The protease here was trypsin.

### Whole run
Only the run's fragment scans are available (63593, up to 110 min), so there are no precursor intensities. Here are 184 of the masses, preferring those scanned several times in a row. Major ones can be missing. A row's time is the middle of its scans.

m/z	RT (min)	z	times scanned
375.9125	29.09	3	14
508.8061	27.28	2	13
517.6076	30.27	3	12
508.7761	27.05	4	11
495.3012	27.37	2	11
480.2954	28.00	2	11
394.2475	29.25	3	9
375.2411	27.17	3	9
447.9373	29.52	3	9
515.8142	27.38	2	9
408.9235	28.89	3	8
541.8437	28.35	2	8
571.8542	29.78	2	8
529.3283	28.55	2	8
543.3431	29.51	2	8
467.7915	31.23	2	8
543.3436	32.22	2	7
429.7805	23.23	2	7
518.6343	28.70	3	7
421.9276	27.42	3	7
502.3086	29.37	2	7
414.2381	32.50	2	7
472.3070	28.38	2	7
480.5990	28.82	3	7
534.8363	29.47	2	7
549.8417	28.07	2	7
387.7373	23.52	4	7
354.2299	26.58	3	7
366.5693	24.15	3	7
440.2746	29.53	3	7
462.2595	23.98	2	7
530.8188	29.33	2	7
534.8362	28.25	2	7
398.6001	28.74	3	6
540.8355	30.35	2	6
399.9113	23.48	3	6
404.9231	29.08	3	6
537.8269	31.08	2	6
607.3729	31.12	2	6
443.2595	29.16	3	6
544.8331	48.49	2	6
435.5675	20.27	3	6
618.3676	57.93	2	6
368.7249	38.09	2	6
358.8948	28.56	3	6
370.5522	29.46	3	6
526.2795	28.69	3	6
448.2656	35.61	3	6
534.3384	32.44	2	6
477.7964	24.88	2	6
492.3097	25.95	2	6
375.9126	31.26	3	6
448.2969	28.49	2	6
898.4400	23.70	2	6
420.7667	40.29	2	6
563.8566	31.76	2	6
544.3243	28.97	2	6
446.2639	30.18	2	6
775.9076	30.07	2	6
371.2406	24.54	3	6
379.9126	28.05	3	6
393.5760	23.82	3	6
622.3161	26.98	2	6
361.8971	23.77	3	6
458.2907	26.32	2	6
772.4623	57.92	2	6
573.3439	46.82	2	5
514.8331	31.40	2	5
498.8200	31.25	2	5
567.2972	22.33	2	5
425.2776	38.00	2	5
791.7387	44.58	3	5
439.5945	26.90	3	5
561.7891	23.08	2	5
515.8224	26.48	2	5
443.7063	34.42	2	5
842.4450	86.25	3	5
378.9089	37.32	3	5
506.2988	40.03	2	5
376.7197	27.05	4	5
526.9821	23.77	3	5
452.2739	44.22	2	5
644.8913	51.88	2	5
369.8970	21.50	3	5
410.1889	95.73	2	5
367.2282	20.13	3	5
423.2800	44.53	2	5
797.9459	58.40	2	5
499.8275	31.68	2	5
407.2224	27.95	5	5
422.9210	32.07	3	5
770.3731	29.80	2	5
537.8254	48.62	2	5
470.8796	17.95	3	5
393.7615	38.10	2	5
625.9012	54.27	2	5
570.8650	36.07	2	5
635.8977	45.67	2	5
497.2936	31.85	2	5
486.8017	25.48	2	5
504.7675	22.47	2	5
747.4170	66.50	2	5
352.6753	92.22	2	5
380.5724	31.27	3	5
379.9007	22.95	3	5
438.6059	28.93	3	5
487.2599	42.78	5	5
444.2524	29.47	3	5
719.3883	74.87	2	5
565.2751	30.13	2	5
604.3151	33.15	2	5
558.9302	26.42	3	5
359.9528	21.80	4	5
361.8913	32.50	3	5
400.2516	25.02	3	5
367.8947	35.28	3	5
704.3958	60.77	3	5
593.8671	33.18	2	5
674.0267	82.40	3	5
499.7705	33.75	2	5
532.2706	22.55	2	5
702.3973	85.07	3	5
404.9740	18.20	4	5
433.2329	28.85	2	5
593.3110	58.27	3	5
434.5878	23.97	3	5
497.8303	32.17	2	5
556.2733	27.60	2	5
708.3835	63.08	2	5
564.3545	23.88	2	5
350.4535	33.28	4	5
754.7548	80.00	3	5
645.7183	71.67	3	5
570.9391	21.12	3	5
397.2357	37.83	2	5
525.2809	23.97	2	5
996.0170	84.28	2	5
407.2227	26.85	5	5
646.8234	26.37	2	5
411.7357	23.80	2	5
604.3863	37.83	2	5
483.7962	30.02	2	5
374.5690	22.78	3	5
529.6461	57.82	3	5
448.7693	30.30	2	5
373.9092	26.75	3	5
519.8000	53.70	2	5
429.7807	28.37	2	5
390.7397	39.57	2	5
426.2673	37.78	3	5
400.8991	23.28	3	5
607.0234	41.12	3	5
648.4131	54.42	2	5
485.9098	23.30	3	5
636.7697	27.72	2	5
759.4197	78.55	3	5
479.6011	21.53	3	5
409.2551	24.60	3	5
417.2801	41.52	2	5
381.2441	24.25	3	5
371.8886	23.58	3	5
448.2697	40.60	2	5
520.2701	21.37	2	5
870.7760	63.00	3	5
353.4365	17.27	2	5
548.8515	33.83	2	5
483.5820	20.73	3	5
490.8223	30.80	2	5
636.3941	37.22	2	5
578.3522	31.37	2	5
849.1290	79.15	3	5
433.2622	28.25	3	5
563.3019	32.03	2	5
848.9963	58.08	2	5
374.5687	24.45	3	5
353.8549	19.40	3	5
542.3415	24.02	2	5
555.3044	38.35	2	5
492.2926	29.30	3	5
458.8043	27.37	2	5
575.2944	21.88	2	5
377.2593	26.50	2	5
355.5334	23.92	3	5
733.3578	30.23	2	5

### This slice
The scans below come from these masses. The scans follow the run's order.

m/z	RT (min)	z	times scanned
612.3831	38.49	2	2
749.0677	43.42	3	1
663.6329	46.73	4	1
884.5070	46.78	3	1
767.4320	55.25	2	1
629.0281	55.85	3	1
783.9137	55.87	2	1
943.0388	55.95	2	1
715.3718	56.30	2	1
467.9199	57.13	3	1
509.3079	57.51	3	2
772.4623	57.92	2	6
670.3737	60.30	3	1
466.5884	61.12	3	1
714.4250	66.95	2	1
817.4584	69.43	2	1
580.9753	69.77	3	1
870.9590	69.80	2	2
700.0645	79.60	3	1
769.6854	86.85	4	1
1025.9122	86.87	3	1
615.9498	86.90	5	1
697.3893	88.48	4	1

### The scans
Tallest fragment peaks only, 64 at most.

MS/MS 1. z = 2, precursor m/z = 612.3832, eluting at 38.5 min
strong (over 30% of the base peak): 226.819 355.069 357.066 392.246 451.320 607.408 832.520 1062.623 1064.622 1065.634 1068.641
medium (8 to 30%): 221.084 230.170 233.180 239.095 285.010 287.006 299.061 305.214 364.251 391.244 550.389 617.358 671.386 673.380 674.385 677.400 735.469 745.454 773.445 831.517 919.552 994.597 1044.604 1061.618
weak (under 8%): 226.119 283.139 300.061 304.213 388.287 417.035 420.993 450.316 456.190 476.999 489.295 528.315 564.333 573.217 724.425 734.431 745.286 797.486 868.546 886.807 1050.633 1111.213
Candidate: (tmtpro)-SPGGAVK(tmtpro)
Posterior probability: 55%
Competing matches: (tmtpro)-SPGAGVK(tmtpro) (prob. 25%)
Marked peaks (top candidate): y6 = 832.520; b1 = 392.246; y1 = 451.320; b6 = 773.445; b5 = 674.385; a1 = 364.251; a6 = 745.454; tag ion = 305.214; y2 = 550.389; y5 = 735.469; b3-H2O = 528.315; int PGGA = 283.139; b2 = 489.295

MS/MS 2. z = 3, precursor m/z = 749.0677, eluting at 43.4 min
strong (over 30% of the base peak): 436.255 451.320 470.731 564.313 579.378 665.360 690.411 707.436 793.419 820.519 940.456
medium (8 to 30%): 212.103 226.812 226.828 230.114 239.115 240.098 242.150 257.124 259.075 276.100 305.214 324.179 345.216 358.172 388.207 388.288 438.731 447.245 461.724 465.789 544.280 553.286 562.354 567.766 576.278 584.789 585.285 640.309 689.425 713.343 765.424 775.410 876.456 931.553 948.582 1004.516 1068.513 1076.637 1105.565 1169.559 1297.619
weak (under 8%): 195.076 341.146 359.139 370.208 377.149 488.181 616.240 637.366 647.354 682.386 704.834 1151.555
Candidate: (tmtpro)-MQTQM(ox)QTQQIQQK(tmtpro)
Posterior probability: 99%
Competing matches: none
Marked peaks: y1 = 451.320; b4 = 793.419; y2 = 579.378; y3 = 707.436; b2 = 564.313; y3-NH3 = 690.411; b5 = 940.456; y4 = 820.519; b3 = 665.360; b1 = 436.255; b6 = 1068.513; y2-NH3 = 562.354; y3-H2O = 689.425; b7 = 1169.559; int QT = 230.114; int QM(ox) = 276.100; b5-CH4SO = 876.456; y5 = 948.582; int QTQ = 358.172; b6-CH4SO = 1004.516; int QT-H2O = 212.103; y5-NH3 = 931.553; int QQ = 257.124; a4 = 765.424; b8 = 1297.619; b4-H2O = 775.410; b7-CH4SO = 1105.565; int QI = 242.150; y6 = 1076.637; tag ion = 305.214; a3 = 637.366; int TQM(ox) = 377.149; int TQM(ox)-H2O = 359.139; int QQI = 370.208; b3-H2O = 647.354; b7-H2O = 1151.555

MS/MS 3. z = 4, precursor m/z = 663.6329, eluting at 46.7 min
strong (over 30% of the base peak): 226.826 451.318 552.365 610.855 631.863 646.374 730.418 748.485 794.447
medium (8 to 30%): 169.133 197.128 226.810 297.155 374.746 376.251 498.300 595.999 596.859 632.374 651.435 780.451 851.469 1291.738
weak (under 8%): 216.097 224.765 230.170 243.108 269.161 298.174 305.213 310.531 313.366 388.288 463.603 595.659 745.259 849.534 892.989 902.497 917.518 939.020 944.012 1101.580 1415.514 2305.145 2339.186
Candidate: (tmtpro)-APRPAPTPQAPAQNTTPVTK(tmtpro)
Posterior probability: 99%
Competing matches: none
Marked peaks: b10^2 = 646.374; y4 = 748.485; y2 = 552.365; b12^2 = 730.418; b9^2 = 610.855; y1 = 451.318; b13^2 = 794.447; b14^2 = 851.469; y4^2 = 374.746; y3 = 651.435; int PV-CO = 169.133; int PQA = 297.155; b10 = 1291.738; b7^2 = 498.300; int PV = 197.128; b1 = 376.251; b16-NH3^2 = 944.012; b15-H2O^2 = 892.989; tag ion = 305.213; int TPV = 298.174; int QN = 243.108; y5 = 849.534; int NT = 216.097

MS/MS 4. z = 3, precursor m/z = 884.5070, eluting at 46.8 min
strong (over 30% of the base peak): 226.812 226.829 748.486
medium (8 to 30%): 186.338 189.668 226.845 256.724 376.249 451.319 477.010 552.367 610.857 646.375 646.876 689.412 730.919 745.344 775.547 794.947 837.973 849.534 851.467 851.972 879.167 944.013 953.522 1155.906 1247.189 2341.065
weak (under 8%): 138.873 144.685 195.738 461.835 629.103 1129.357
The same neutral mass as scan 3, in a different charge state and at about the same time. Shared peaks include that scan's b1, b9^2, b10^2, b14^2, y1, y2, y4 and y5.
Candidate: (tmtpro)-APRPAPTPQAPAQNTTPVTK(tmtpro)
Posterior probability: 90%
Competing matches: none
Marked peaks: y4 = 748.486; y2 = 552.367; b9^2 = 610.857; b14^2 isotope = 851.972; y1 = 451.319; y5 = 849.534; b10^2 = 646.375; b14^2 = 851.467; b1 = 376.249

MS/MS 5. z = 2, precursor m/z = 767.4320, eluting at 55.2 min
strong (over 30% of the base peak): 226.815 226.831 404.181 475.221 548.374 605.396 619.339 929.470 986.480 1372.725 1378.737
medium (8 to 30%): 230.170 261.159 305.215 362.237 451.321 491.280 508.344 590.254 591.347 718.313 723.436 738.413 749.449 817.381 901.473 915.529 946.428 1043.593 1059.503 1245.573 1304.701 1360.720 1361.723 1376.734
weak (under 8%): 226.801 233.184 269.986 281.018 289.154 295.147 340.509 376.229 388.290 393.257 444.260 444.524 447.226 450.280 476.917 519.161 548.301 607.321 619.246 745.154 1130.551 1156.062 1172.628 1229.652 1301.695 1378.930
Candidate: (tmtpro)-GEGAFYGPK(tmtpro)
Posterior probability: 99%
Competing matches: none
Marked peaks: y3 = 605.396; b4 = 619.339; y2 = 548.374; b6 = 929.470; a6 = 901.473; y1 = 451.321; tag ion = 305.215; b2 = 491.280; a4 = 591.347; y5 = 915.529; y7 = 1043.593; b1 = 362.237; y8 = 1172.628; b3 = 548.301

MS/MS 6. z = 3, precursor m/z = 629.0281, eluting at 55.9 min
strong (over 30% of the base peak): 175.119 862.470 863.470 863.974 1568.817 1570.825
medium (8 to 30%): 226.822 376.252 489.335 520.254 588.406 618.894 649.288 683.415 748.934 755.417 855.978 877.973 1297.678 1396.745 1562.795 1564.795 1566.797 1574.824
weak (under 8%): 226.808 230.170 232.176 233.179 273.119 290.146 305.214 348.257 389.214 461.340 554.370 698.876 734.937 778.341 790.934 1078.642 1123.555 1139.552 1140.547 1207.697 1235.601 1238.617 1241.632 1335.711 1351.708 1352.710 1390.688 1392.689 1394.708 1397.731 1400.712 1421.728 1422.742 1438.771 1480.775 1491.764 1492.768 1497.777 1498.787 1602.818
Candidate: (tmtpro)-AIVSK(tmtpro)EEMVDR
Posterior probability: 99%
Competing matches: none
Marked peaks: y1 = 175.119; b10^2 = 855.978; b7^2 = 683.415; b1 = 376.252; b2 = 489.335; y4 = 520.254; b6^2 = 618.894; b8^2 = 748.934; y10^2 = 755.417; y9 = 1396.745; y8 = 1297.678; b3 = 588.406; b5^2 = 554.370; tag ion = 305.214; y9^2 = 698.876; y2-NH3 = 273.119; y6 = 778.341; y2 = 290.146; a1 = 348.257; y3 = 389.214; a2 = 461.340

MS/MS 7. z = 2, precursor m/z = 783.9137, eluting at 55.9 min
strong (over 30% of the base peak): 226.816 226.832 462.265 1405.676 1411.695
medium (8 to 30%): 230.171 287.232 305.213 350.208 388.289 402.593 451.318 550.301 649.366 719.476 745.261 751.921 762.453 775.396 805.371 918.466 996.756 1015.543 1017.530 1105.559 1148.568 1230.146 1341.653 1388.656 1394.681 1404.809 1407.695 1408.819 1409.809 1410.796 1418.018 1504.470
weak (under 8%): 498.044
Candidate: (tmtpro)-NMVLGGNDSSLR
Posterior probability: 90%
Competing matches: none
Marked peaks: y4 = 462.265; y9 = 918.466; y10 = 1017.530; b2 = 550.301; b3 = 649.366; precursor-NH3^2 = 775.396; b8 = 1105.559; tag ion = 305.213; b4 = 762.453; y11 = 1148.568; y8 = 805.371

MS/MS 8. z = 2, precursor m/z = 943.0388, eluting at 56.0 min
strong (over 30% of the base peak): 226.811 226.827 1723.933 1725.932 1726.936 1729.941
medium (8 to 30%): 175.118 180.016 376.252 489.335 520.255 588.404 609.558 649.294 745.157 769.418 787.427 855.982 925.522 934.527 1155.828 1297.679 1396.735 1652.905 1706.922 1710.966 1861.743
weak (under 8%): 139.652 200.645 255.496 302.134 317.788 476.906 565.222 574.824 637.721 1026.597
Same neutral mass as scan 6, at another charge and at about the same time. The peaks in common include scan 6's b1, b2, b3, b10^2, y1, y4, y8 and y9.
Candidate: (tmtpro)-AIVSK(tmtpro)EEMVDR
Posterior probability: 99%
Competing matches: none
Marked peaks: b1 = 376.252; y1 = 175.118; y8 = 1297.679; b2 = 489.335; b10 = 1710.966; y4 = 520.255; b10^2 = 855.982; precursor-NH3^2 = 934.527; b3 = 588.404; y9 = 1396.735; y5 = 649.294

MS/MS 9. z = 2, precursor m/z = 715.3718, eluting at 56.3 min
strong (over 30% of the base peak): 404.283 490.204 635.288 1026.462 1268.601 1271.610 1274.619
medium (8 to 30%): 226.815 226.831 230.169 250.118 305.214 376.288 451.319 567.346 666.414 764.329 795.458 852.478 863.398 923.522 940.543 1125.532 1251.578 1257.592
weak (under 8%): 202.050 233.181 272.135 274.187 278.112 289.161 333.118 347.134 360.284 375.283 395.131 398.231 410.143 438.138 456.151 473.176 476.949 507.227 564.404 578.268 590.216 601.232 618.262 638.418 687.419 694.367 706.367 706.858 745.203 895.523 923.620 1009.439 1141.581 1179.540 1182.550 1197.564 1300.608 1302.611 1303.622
Candidate: (tmtpro)-VYVEGAW(diox)NR
Posterior probability: 90%
Competing matches: none
Marked peaks: y3-NH3 = 490.204; y5 = 635.288; y8 = 1026.462; b1 = 404.283; b2 = 567.346; a1 = 376.288; b3 = 666.414; b4 = 795.458; y7 = 863.398; tag ion = 305.214; y6 = 764.329; b5 = 852.478; b6 = 923.522; y2-NH3 = 272.135; y5-NH3 = 618.262; precursor-NH3^2 = 706.858; y2 = 289.161; precursor-H2O^2 = 706.367; y8-NH3 = 1009.439; a3 = 638.418; y4 = 578.268; a6 = 895.523; int W(diox)N = 333.118; y3 = 507.227; b7 = 1141.581; int GAW(diox) = 347.134

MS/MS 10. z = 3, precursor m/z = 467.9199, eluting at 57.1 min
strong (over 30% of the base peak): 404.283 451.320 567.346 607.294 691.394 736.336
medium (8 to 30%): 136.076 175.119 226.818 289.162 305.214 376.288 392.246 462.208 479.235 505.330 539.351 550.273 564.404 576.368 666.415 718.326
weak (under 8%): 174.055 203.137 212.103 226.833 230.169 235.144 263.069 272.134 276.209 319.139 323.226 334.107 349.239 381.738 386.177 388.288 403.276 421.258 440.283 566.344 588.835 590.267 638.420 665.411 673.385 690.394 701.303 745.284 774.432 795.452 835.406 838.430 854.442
Against scan 9, the neutral mass is about 27.99 Da lighter. Shared peaks include that scan's b1, b2, b3, b4 and y2. Moved by the same mass: scan 9's y3 to 479.235, y4 to 550.273, y5 to 607.294, y6 to 736.336, y7 to 835.406.
Candidate: (tmtpro)-VYVEGAW(kyn)NR
Posterior probability: 90%
Competing matches: none
Marked peaks: b2 = 567.346; b1 = 404.283; y5 = 607.294; y6 = 736.336; b3 = 666.415; immonium Y = 136.076; a1 = 376.288; y6-H2O = 718.326; y3 = 479.235; y3-NH3 = 462.208; a2 = 539.351; y2 = 289.162; tag ion = 305.214; y4 = 550.273; y1 = 175.119; y2-NH3 = 272.134; a3 = 638.420; y7 = 835.406; y5-NH3 = 590.267; b4 = 795.452; int GAW(kyn) = 319.139

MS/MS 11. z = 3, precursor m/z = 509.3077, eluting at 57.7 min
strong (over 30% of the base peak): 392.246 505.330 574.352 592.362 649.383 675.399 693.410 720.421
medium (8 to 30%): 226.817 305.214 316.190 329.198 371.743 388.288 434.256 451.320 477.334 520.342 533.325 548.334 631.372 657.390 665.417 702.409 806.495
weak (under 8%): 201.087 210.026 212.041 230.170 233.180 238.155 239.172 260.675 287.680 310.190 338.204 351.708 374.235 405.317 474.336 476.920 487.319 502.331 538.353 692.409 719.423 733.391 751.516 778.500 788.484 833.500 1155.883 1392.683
Candidate: (tmtpro)-SISTIAES(-h2o)K(tmtpro)
Posterior probability: 90%
Competing matches: none
Marked peaks: b4 = 693.410; b4-H2O = 675.399; y3 = 649.383; y4 = 720.421; b3-H2O = 574.352; b3 = 592.362; b1 = 392.246; b2 = 505.330; y1 = 451.320; y3-H2O = 631.372; tag ion = 305.214; a4 = 665.417; y3-H2O^2 = 316.190; y2 = 520.342; b5 = 806.495; y4-H2O = 702.409; a2 = 477.334; y2-H2O = 502.331; b5-H2O = 788.484; y2^2 = 260.675; b2-H2O = 487.319; y4-H2O^2 = 351.708; a5 = 778.500; int AE = 201.087; y5 = 833.500

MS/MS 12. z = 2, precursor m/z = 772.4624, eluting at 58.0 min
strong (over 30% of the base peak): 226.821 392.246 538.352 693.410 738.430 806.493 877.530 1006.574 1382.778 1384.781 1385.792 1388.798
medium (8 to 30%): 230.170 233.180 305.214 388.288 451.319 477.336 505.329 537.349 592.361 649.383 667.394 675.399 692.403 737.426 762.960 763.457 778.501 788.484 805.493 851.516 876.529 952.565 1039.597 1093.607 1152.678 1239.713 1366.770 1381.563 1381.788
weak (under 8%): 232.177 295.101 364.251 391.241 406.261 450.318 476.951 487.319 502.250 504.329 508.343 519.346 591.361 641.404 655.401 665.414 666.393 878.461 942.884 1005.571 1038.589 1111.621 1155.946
Against scan 11, the neutral mass is about 18.01 Da heavier. Shared peaks include that scan's b1, b2, b3, b4, b5 and y1. Moved by the same mass: that scan's y2 to 538.352, y3 to 667.394, y4 to 738.430, y5 to 851.516.
Candidate: (tmtpro)-SISTIAESK(tmtpro)
Posterior probability: 99%
Competing matches: none
Marked peaks: y4 = 738.430; b1 = 392.246; b5 = 806.493; y2 = 538.352; b4 = 693.410; b6 = 877.530; b7 = 1006.574; y7 = 1039.597; b2 = 505.329; y3 = 667.394; y1 = 451.319; b3 = 592.361; tag ion = 305.214; y5 = 851.516; b5-H2O = 788.484; y6 = 952.565; y8 = 1152.678; b8 = 1093.607; precursor-H2O^2 = 763.457; a5 = 778.501; b4-H2O = 675.399; a2 = 477.336; y3-H2O = 649.383; a1 = 364.251; b2-H2O = 487.319; a4 = 665.414

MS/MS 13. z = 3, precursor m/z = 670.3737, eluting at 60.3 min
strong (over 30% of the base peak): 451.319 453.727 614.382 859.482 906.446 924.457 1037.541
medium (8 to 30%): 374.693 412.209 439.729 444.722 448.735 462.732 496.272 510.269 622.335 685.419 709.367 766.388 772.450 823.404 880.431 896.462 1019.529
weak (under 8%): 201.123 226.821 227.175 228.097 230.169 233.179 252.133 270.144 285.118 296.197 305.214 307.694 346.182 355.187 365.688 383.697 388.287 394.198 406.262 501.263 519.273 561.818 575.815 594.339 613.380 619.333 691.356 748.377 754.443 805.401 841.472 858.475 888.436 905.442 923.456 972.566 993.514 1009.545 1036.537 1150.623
Candidate: (tmtpro)-TSESGGTLISSAYK(tmtpro)
Posterior probability: 99%
Competing matches: none
Marked peaks: y2 = 614.382; b7 = 924.457; b7-H2O = 906.446; y1 = 451.319; b8 = 1037.541; y5 = 859.482; y3 = 685.419; b6 = 823.404; y4 = 772.450; b3 = 622.335; b4 = 709.367; b5 = 766.388; b8-H2O = 1019.529; a7 = 896.462; y6 = 972.566; b1 = 406.262; a8 = 1009.545; tag ion = 305.214; b9 = 1150.623; y5-H2O = 841.472; b5-H2O = 748.377; y2^2 = 307.694; b4-H2O = 691.356; int IS = 201.123; y4-H2O = 754.443; b6-H2O = 805.401; int LI = 227.175; a3 = 594.339

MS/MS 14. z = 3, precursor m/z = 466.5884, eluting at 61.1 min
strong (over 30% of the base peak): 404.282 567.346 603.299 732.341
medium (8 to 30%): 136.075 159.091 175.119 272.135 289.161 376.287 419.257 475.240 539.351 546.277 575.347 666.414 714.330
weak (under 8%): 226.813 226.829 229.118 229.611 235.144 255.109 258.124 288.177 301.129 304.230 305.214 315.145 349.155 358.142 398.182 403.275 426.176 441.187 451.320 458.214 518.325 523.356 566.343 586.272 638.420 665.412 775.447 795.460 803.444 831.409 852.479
Compared with scan 10, this peptide measures about 3.99 Da lighter. Shared peaks include scan 10's b1, b2, b3, b4, y1 and y2. Moved by the same mass: scan 10's y3 to 475.240, y4 to 546.277, y5 to 603.299, y6 to 732.341, y7 to 831.409.
Candidate: (tmtpro)-VYVEGAWNR
Posterior probability: 99%
Competing matches: none
Marked peaks: b2 = 567.346; b1 = 404.282; y5 = 603.299; y6 = 732.341; b3 = 666.414; y3 = 475.240; immonium Y = 136.075; a1 = 376.287; y6-H2O = 714.330; y2 = 289.161; immonium W = 159.091; a2 = 539.351; y4 = 546.277; y1 = 175.119; y2-NH3 = 272.135; tag ion = 305.214; a3 = 638.420; y3-NH3^2 = 229.611; y7 = 831.409; y3-NH3 = 458.214; y5-NH3 = 586.272; b5 = 852.479; int VE = 229.118; int AW = 258.124; b4 = 795.460; int WN = 301.129; int GAW = 315.145

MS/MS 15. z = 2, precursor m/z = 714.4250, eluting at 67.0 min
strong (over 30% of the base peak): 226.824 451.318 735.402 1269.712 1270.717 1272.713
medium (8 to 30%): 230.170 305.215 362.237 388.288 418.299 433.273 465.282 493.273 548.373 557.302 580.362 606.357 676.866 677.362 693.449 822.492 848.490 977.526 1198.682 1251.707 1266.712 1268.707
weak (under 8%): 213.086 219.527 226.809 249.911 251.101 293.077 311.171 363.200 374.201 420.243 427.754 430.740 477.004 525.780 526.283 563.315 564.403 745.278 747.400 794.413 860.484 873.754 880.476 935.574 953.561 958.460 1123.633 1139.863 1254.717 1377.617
Candidate: (tmtpro)-GMIELQ(deam)K(tmtpro)
Posterior probability: 99%
Competing matches: none
Marked peaks: y1 = 451.318; b4 = 735.402; b2 = 493.273; b3 = 606.357; b6 = 977.526; y3 = 693.449; tag ion = 305.215; b5 = 848.490; y4 = 822.492; b1 = 362.237; y2 = 580.362; a2 = 465.282; y5 = 935.574

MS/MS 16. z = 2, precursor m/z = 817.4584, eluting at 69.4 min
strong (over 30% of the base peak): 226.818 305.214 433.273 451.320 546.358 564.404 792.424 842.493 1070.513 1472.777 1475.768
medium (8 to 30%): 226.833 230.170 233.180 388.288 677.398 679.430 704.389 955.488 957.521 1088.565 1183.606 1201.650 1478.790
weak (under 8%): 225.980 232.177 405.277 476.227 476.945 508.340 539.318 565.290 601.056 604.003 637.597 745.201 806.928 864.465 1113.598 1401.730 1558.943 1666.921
Candidate: (tmtpro)-QLMDYDIK(tmtpro)
Posterior probability: 99%
Competing matches: none
Marked peaks: y1 = 451.320; b4 = 792.424; b6 = 1070.513; b1 = 433.273; y2 = 564.404; b2 = 546.358; y4 = 842.493; tag ion = 305.214; y6 = 1088.565; b3 = 677.398; b7 = 1183.606; y5 = 957.521; y3 = 679.430; b5 = 955.488; y7 = 1201.650; a1 = 405.277

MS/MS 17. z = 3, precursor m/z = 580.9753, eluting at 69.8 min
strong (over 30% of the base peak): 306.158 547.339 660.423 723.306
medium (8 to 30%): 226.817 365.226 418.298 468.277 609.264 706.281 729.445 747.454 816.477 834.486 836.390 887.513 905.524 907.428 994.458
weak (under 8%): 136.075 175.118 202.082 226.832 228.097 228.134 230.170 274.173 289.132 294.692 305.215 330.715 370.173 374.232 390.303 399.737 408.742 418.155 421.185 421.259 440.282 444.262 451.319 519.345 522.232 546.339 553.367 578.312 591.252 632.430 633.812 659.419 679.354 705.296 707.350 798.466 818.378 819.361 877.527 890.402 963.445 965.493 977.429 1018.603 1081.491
Candidate: (tmtpro)-IEISSALNSTDMR
Posterior probability: 99%
Competing matches: none
Marked peaks: b2 = 547.339; y2 = 306.158; y6 = 723.306; b3 = 660.423; b5-H2O = 816.477; b1 = 418.298; y7 = 836.390; y5 = 609.264; y6-NH3 = 706.281; b4-H2O = 729.445; b6 = 905.524; b5 = 834.486; b4 = 747.454; b6-H2O = 887.513; y8 = 907.428; y9 = 994.458; y1 = 175.118; y4 = 522.232; y7-NH3 = 819.361; y10 = 1081.491; y3 = 421.185; a2 = 519.345; tag ion = 305.215; a1 = 390.303; y6-H2O = 705.296; y2-NH3 = 289.132; a3 = 632.430; y8-NH3 = 890.402; a6 = 877.527; int NS = 202.082; int NSTD = 418.155; y7-H2O = 818.378; y5-H2O = 591.252; y9-NH3 = 977.429; int LN = 228.134; b7 = 1018.603

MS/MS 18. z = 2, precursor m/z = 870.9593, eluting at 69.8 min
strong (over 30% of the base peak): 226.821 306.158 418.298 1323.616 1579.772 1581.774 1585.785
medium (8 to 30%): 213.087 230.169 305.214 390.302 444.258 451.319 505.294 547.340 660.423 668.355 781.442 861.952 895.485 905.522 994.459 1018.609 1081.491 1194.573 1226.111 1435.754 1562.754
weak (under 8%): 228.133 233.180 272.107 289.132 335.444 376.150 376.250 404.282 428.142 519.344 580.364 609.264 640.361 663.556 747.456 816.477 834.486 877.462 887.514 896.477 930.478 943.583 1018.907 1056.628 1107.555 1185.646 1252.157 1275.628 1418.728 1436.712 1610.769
Same neutral mass as scan 17, at another charge and at about the same time. Recurring here: scan 17's b4, b5, b6, b7, y2, y5, y9 and y10.
Candidate: (tmtpro)-IEISSALNSTDMR
Posterior probability: 99%
Competing matches: none
Marked peaks: y2 = 306.158; y12 = 1323.616; b1 = 418.298; b2 = 547.340; y10 = 1081.491; tag ion = 305.214; y11 = 1194.573; b6 = 905.522; b3 = 660.423; b11 = 1435.754; a1 = 390.302; precursor-H2O^2 = 861.952; b7 = 1018.609; y9 = 994.459; b4 = 747.456; y5 = 609.264; b5 = 834.486; y2-NH3 = 289.132; b6-H2O = 887.514; b11-NH3 = 1418.728; b5-H2O = 816.477; int LN = 228.133; a2 = 519.344

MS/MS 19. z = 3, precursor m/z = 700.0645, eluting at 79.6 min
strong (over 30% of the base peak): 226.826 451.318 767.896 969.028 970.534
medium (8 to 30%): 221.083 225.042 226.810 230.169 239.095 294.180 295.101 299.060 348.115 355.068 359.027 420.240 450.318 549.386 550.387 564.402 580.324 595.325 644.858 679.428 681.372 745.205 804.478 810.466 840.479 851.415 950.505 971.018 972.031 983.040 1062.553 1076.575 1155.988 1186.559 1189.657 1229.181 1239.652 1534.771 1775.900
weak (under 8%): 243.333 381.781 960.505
Candidate: (tmtpro)-DDRNITGIVMDLK(tmtpro)
Posterior probability: 99%
Competing matches: none
Marked peaks: y1 = 451.318; b11^2 = 767.896; b8^2 = 595.325; y2 = 564.402; y4 = 810.466; b1 = 420.240; b9^2 = 644.858; y3 = 679.428; b7 = 1076.575; b11 = 1534.771; b8 = 1189.657

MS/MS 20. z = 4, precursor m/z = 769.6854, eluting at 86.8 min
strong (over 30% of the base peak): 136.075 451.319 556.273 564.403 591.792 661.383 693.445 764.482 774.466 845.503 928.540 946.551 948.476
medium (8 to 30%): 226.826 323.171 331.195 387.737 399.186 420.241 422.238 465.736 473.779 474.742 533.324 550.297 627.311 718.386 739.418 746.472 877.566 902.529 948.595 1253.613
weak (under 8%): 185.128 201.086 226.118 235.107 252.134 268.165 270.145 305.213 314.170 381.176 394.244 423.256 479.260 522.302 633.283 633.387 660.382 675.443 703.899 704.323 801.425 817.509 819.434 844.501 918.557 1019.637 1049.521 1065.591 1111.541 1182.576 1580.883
Candidate: (tmtpro)-DIQLATPPQVGAPATEYAALAELK(tmtpro)
Posterior probability: 99%
Competing matches: none
Marked peaks: y1 = 451.319; b6 = 946.551; b3 = 661.383; y2 = 564.403; b5 = 845.503; y3 = 693.445; y4 = 764.482; immonium Y = 136.075; b4 = 774.466; b6-H2O = 928.540; b2 = 533.324; int PPQVGA = 550.297; b1 = 420.241; int PPQ = 323.171; y5 = 877.566; int PPQV = 422.238; y6 = 948.595; y4-H2O = 746.472; int PATE = 399.186; y18^2 = 1065.591; a6 = 918.557; int ATP-H2O = 252.134; int LA = 185.128; int PPQVG = 479.260; int PQ = 226.118; int PATEYA = 633.283; tag ion = 305.213; int YA = 235.107; y7 = 1019.637; y12 = 1580.883; a3 = 633.387; int LAE = 314.170; int AE = 201.086; int ATP = 270.145; a5 = 817.509

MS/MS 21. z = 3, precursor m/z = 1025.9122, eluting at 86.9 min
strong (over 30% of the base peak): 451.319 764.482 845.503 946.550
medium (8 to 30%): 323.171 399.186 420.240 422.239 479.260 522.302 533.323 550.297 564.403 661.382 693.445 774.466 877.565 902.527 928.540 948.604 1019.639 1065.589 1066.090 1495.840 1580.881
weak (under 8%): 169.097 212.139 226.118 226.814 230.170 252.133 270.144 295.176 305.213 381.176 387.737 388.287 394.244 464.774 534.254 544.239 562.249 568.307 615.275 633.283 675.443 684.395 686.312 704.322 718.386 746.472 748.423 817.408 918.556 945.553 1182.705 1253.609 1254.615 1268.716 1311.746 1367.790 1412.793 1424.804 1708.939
The same neutral mass as scan 20, at another charge and at about the same time. Shared peaks include scan 20's y2, y3, y4, y5, y6, y7, y12 and y18^2.
Candidate: (tmtpro)-DIQLATPPQVGAPATEYAALAELK(tmtpro)
Posterior probability: 99%
Competing matches: none
Marked peaks: b6 = 946.550; b5 = 845.503; y1 = 451.319; y4 = 764.482; y3 = 693.445; y2 = 564.403; b6-H2O = 928.540; b3 = 661.382; int PPQVGA = 550.297; b4 = 774.466; y5 = 877.565; int PPQ = 323.171; int PPQV = 422.239; y6 = 948.604; y18^2 isotope = 1066.090; int PPQVG = 479.260; b1 = 420.240; b12 = 1495.840; y12 = 1580.881; int PATE = 399.186; y7 = 1019.639; b2 = 533.323; y18^2 = 1065.589; int PATEYA = 633.283; a6 = 918.556; int PATEY = 562.249; y4-H2O = 746.472; y8 = 1182.705; int ATP = 270.144; int ATP-H2O = 252.133; b10 = 1367.790; b9 = 1268.716; int AP = 169.097; int PQ = 226.118; y14 = 1708.939; b11 = 1424.804; y9 = 1311.746; tag ion = 305.213; y10 = 1412.793

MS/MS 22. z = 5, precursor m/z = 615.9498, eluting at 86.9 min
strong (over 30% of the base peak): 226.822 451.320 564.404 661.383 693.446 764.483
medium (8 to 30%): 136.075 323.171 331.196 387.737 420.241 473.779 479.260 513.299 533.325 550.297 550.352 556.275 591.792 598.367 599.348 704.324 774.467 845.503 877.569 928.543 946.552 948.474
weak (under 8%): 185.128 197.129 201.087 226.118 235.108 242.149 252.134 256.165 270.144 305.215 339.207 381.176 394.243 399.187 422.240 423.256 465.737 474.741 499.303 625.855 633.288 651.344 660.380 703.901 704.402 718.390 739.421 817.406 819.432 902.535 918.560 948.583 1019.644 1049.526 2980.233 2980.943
The same neutral mass as scan 20, in a different charge state and at about the same time. Recurring here: scan 20's b5, b6, y1, y2, y3, y4, y5 and y7.
Candidate: (tmtpro)-DIQLATPPQVGAPATEYAALAELK(tmtpro)
Posterior probability: 99%
Competing matches: none
Marked peaks: y1 = 451.320; b3 = 661.383; y2 = 564.404; y3 = 693.446; y4 = 764.483; b6 = 946.552; b2 = 533.325; b1 = 420.241; b5 = 845.503; immonium Y = 136.075; b4 = 774.467; int PPQ = 323.171; int PPQVGA = 550.297; b6-H2O = 928.543; int PPQVG = 479.260; y5 = 877.569; int PPQV = 422.240; int PATE = 399.187; int ATP = 270.144; int PATEYA = 633.288; int ATP-H2O = 252.134; int PQ = 226.118; int AE = 201.087; y7 = 1019.644; int LA = 185.128; a6 = 918.560; tag ion = 305.215; int IQ = 242.149; int YA = 235.108; int AAL = 256.165

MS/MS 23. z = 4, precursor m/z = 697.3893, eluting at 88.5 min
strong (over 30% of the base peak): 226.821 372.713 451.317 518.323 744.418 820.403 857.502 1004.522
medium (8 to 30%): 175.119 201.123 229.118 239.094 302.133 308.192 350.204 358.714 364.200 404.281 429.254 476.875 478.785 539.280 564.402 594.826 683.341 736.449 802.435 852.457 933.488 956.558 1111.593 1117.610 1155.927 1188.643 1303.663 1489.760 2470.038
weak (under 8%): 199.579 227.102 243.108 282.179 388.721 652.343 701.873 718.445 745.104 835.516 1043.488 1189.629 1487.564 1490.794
Candidate: (tmtpro)-VNPELVEVLSVDALAIHEEHLR
Posterior probability: 99%
Competing matches: none
Marked peaks: b2 = 518.323; b4 = 744.418; y6 = 820.403; b5 = 857.502; y8 = 1004.522; y9 = 1117.610; b1 = 404.281; y7 = 933.488; int VE = 229.118; y11 = 1303.663; int LS = 201.123; y5 = 683.341; y10 = 1188.643; y10^2 = 594.826; y1 = 175.119; int SVD = 302.133; y13 = 1489.760; y11^2 = 652.343; y12^2 = 701.873; int PE = 227.102

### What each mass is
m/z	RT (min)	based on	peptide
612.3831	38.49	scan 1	(tmtpro)-SPGGAVK(tmtpro) (uncertain)
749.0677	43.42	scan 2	(tmtpro)-MQTQM(ox)QTQQIQQK(tmtpro)
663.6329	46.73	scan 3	(tmtpro)-APRPAPTPQAPAQNTTPVTK(tmtpro)
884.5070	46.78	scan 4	(tmtpro)-APRPAPTPQAPAQNTTPVTK(tmtpro)
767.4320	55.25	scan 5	(tmtpro)-GEGAFYGPK(tmtpro)
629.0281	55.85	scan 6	(tmtpro)-AIVSK(tmtpro)EEMVDR
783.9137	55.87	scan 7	(tmtpro)-NMVLGGNDSSLR
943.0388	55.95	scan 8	(tmtpro)-AIVSK(tmtpro)EEMVDR
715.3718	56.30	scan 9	(tmtpro)-VYVEGAW(diox)NR
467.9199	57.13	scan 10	(tmtpro)-VYVEGAW(kyn)NR
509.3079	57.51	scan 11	(tmtpro)-SISTIAES(-h2o)K(tmtpro)
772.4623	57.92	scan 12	(tmtpro)-SISTIAESK(tmtpro)
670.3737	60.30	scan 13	(tmtpro)-TSESGGTLISSAYK(tmtpro)
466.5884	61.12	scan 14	(tmtpro)-VYVEGAWNR
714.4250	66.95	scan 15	(tmtpro)-GMIELQ(deam)K(tmtpro)
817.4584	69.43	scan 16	(tmtpro)-QLMDYDIK(tmtpro)
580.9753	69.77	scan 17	(tmtpro)-IEISSALNSTDMR
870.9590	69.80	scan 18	(tmtpro)-IEISSALNSTDMR
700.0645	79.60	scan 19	(tmtpro)-DDRNITGIVMDLK(tmtpro)
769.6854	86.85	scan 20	(tmtpro)-DIQLATPPQVGAPATEYAALAELK(tmtpro)
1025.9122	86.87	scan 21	(tmtpro)-DIQLATPPQVGAPATEYAALAELK(tmtpro)
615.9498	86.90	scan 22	(tmtpro)-DIQLATPPQVGAPATEYAALAELK(tmtpro)
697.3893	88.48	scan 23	(tmtpro)-VNPELVEVLSVDALAIHEEHLR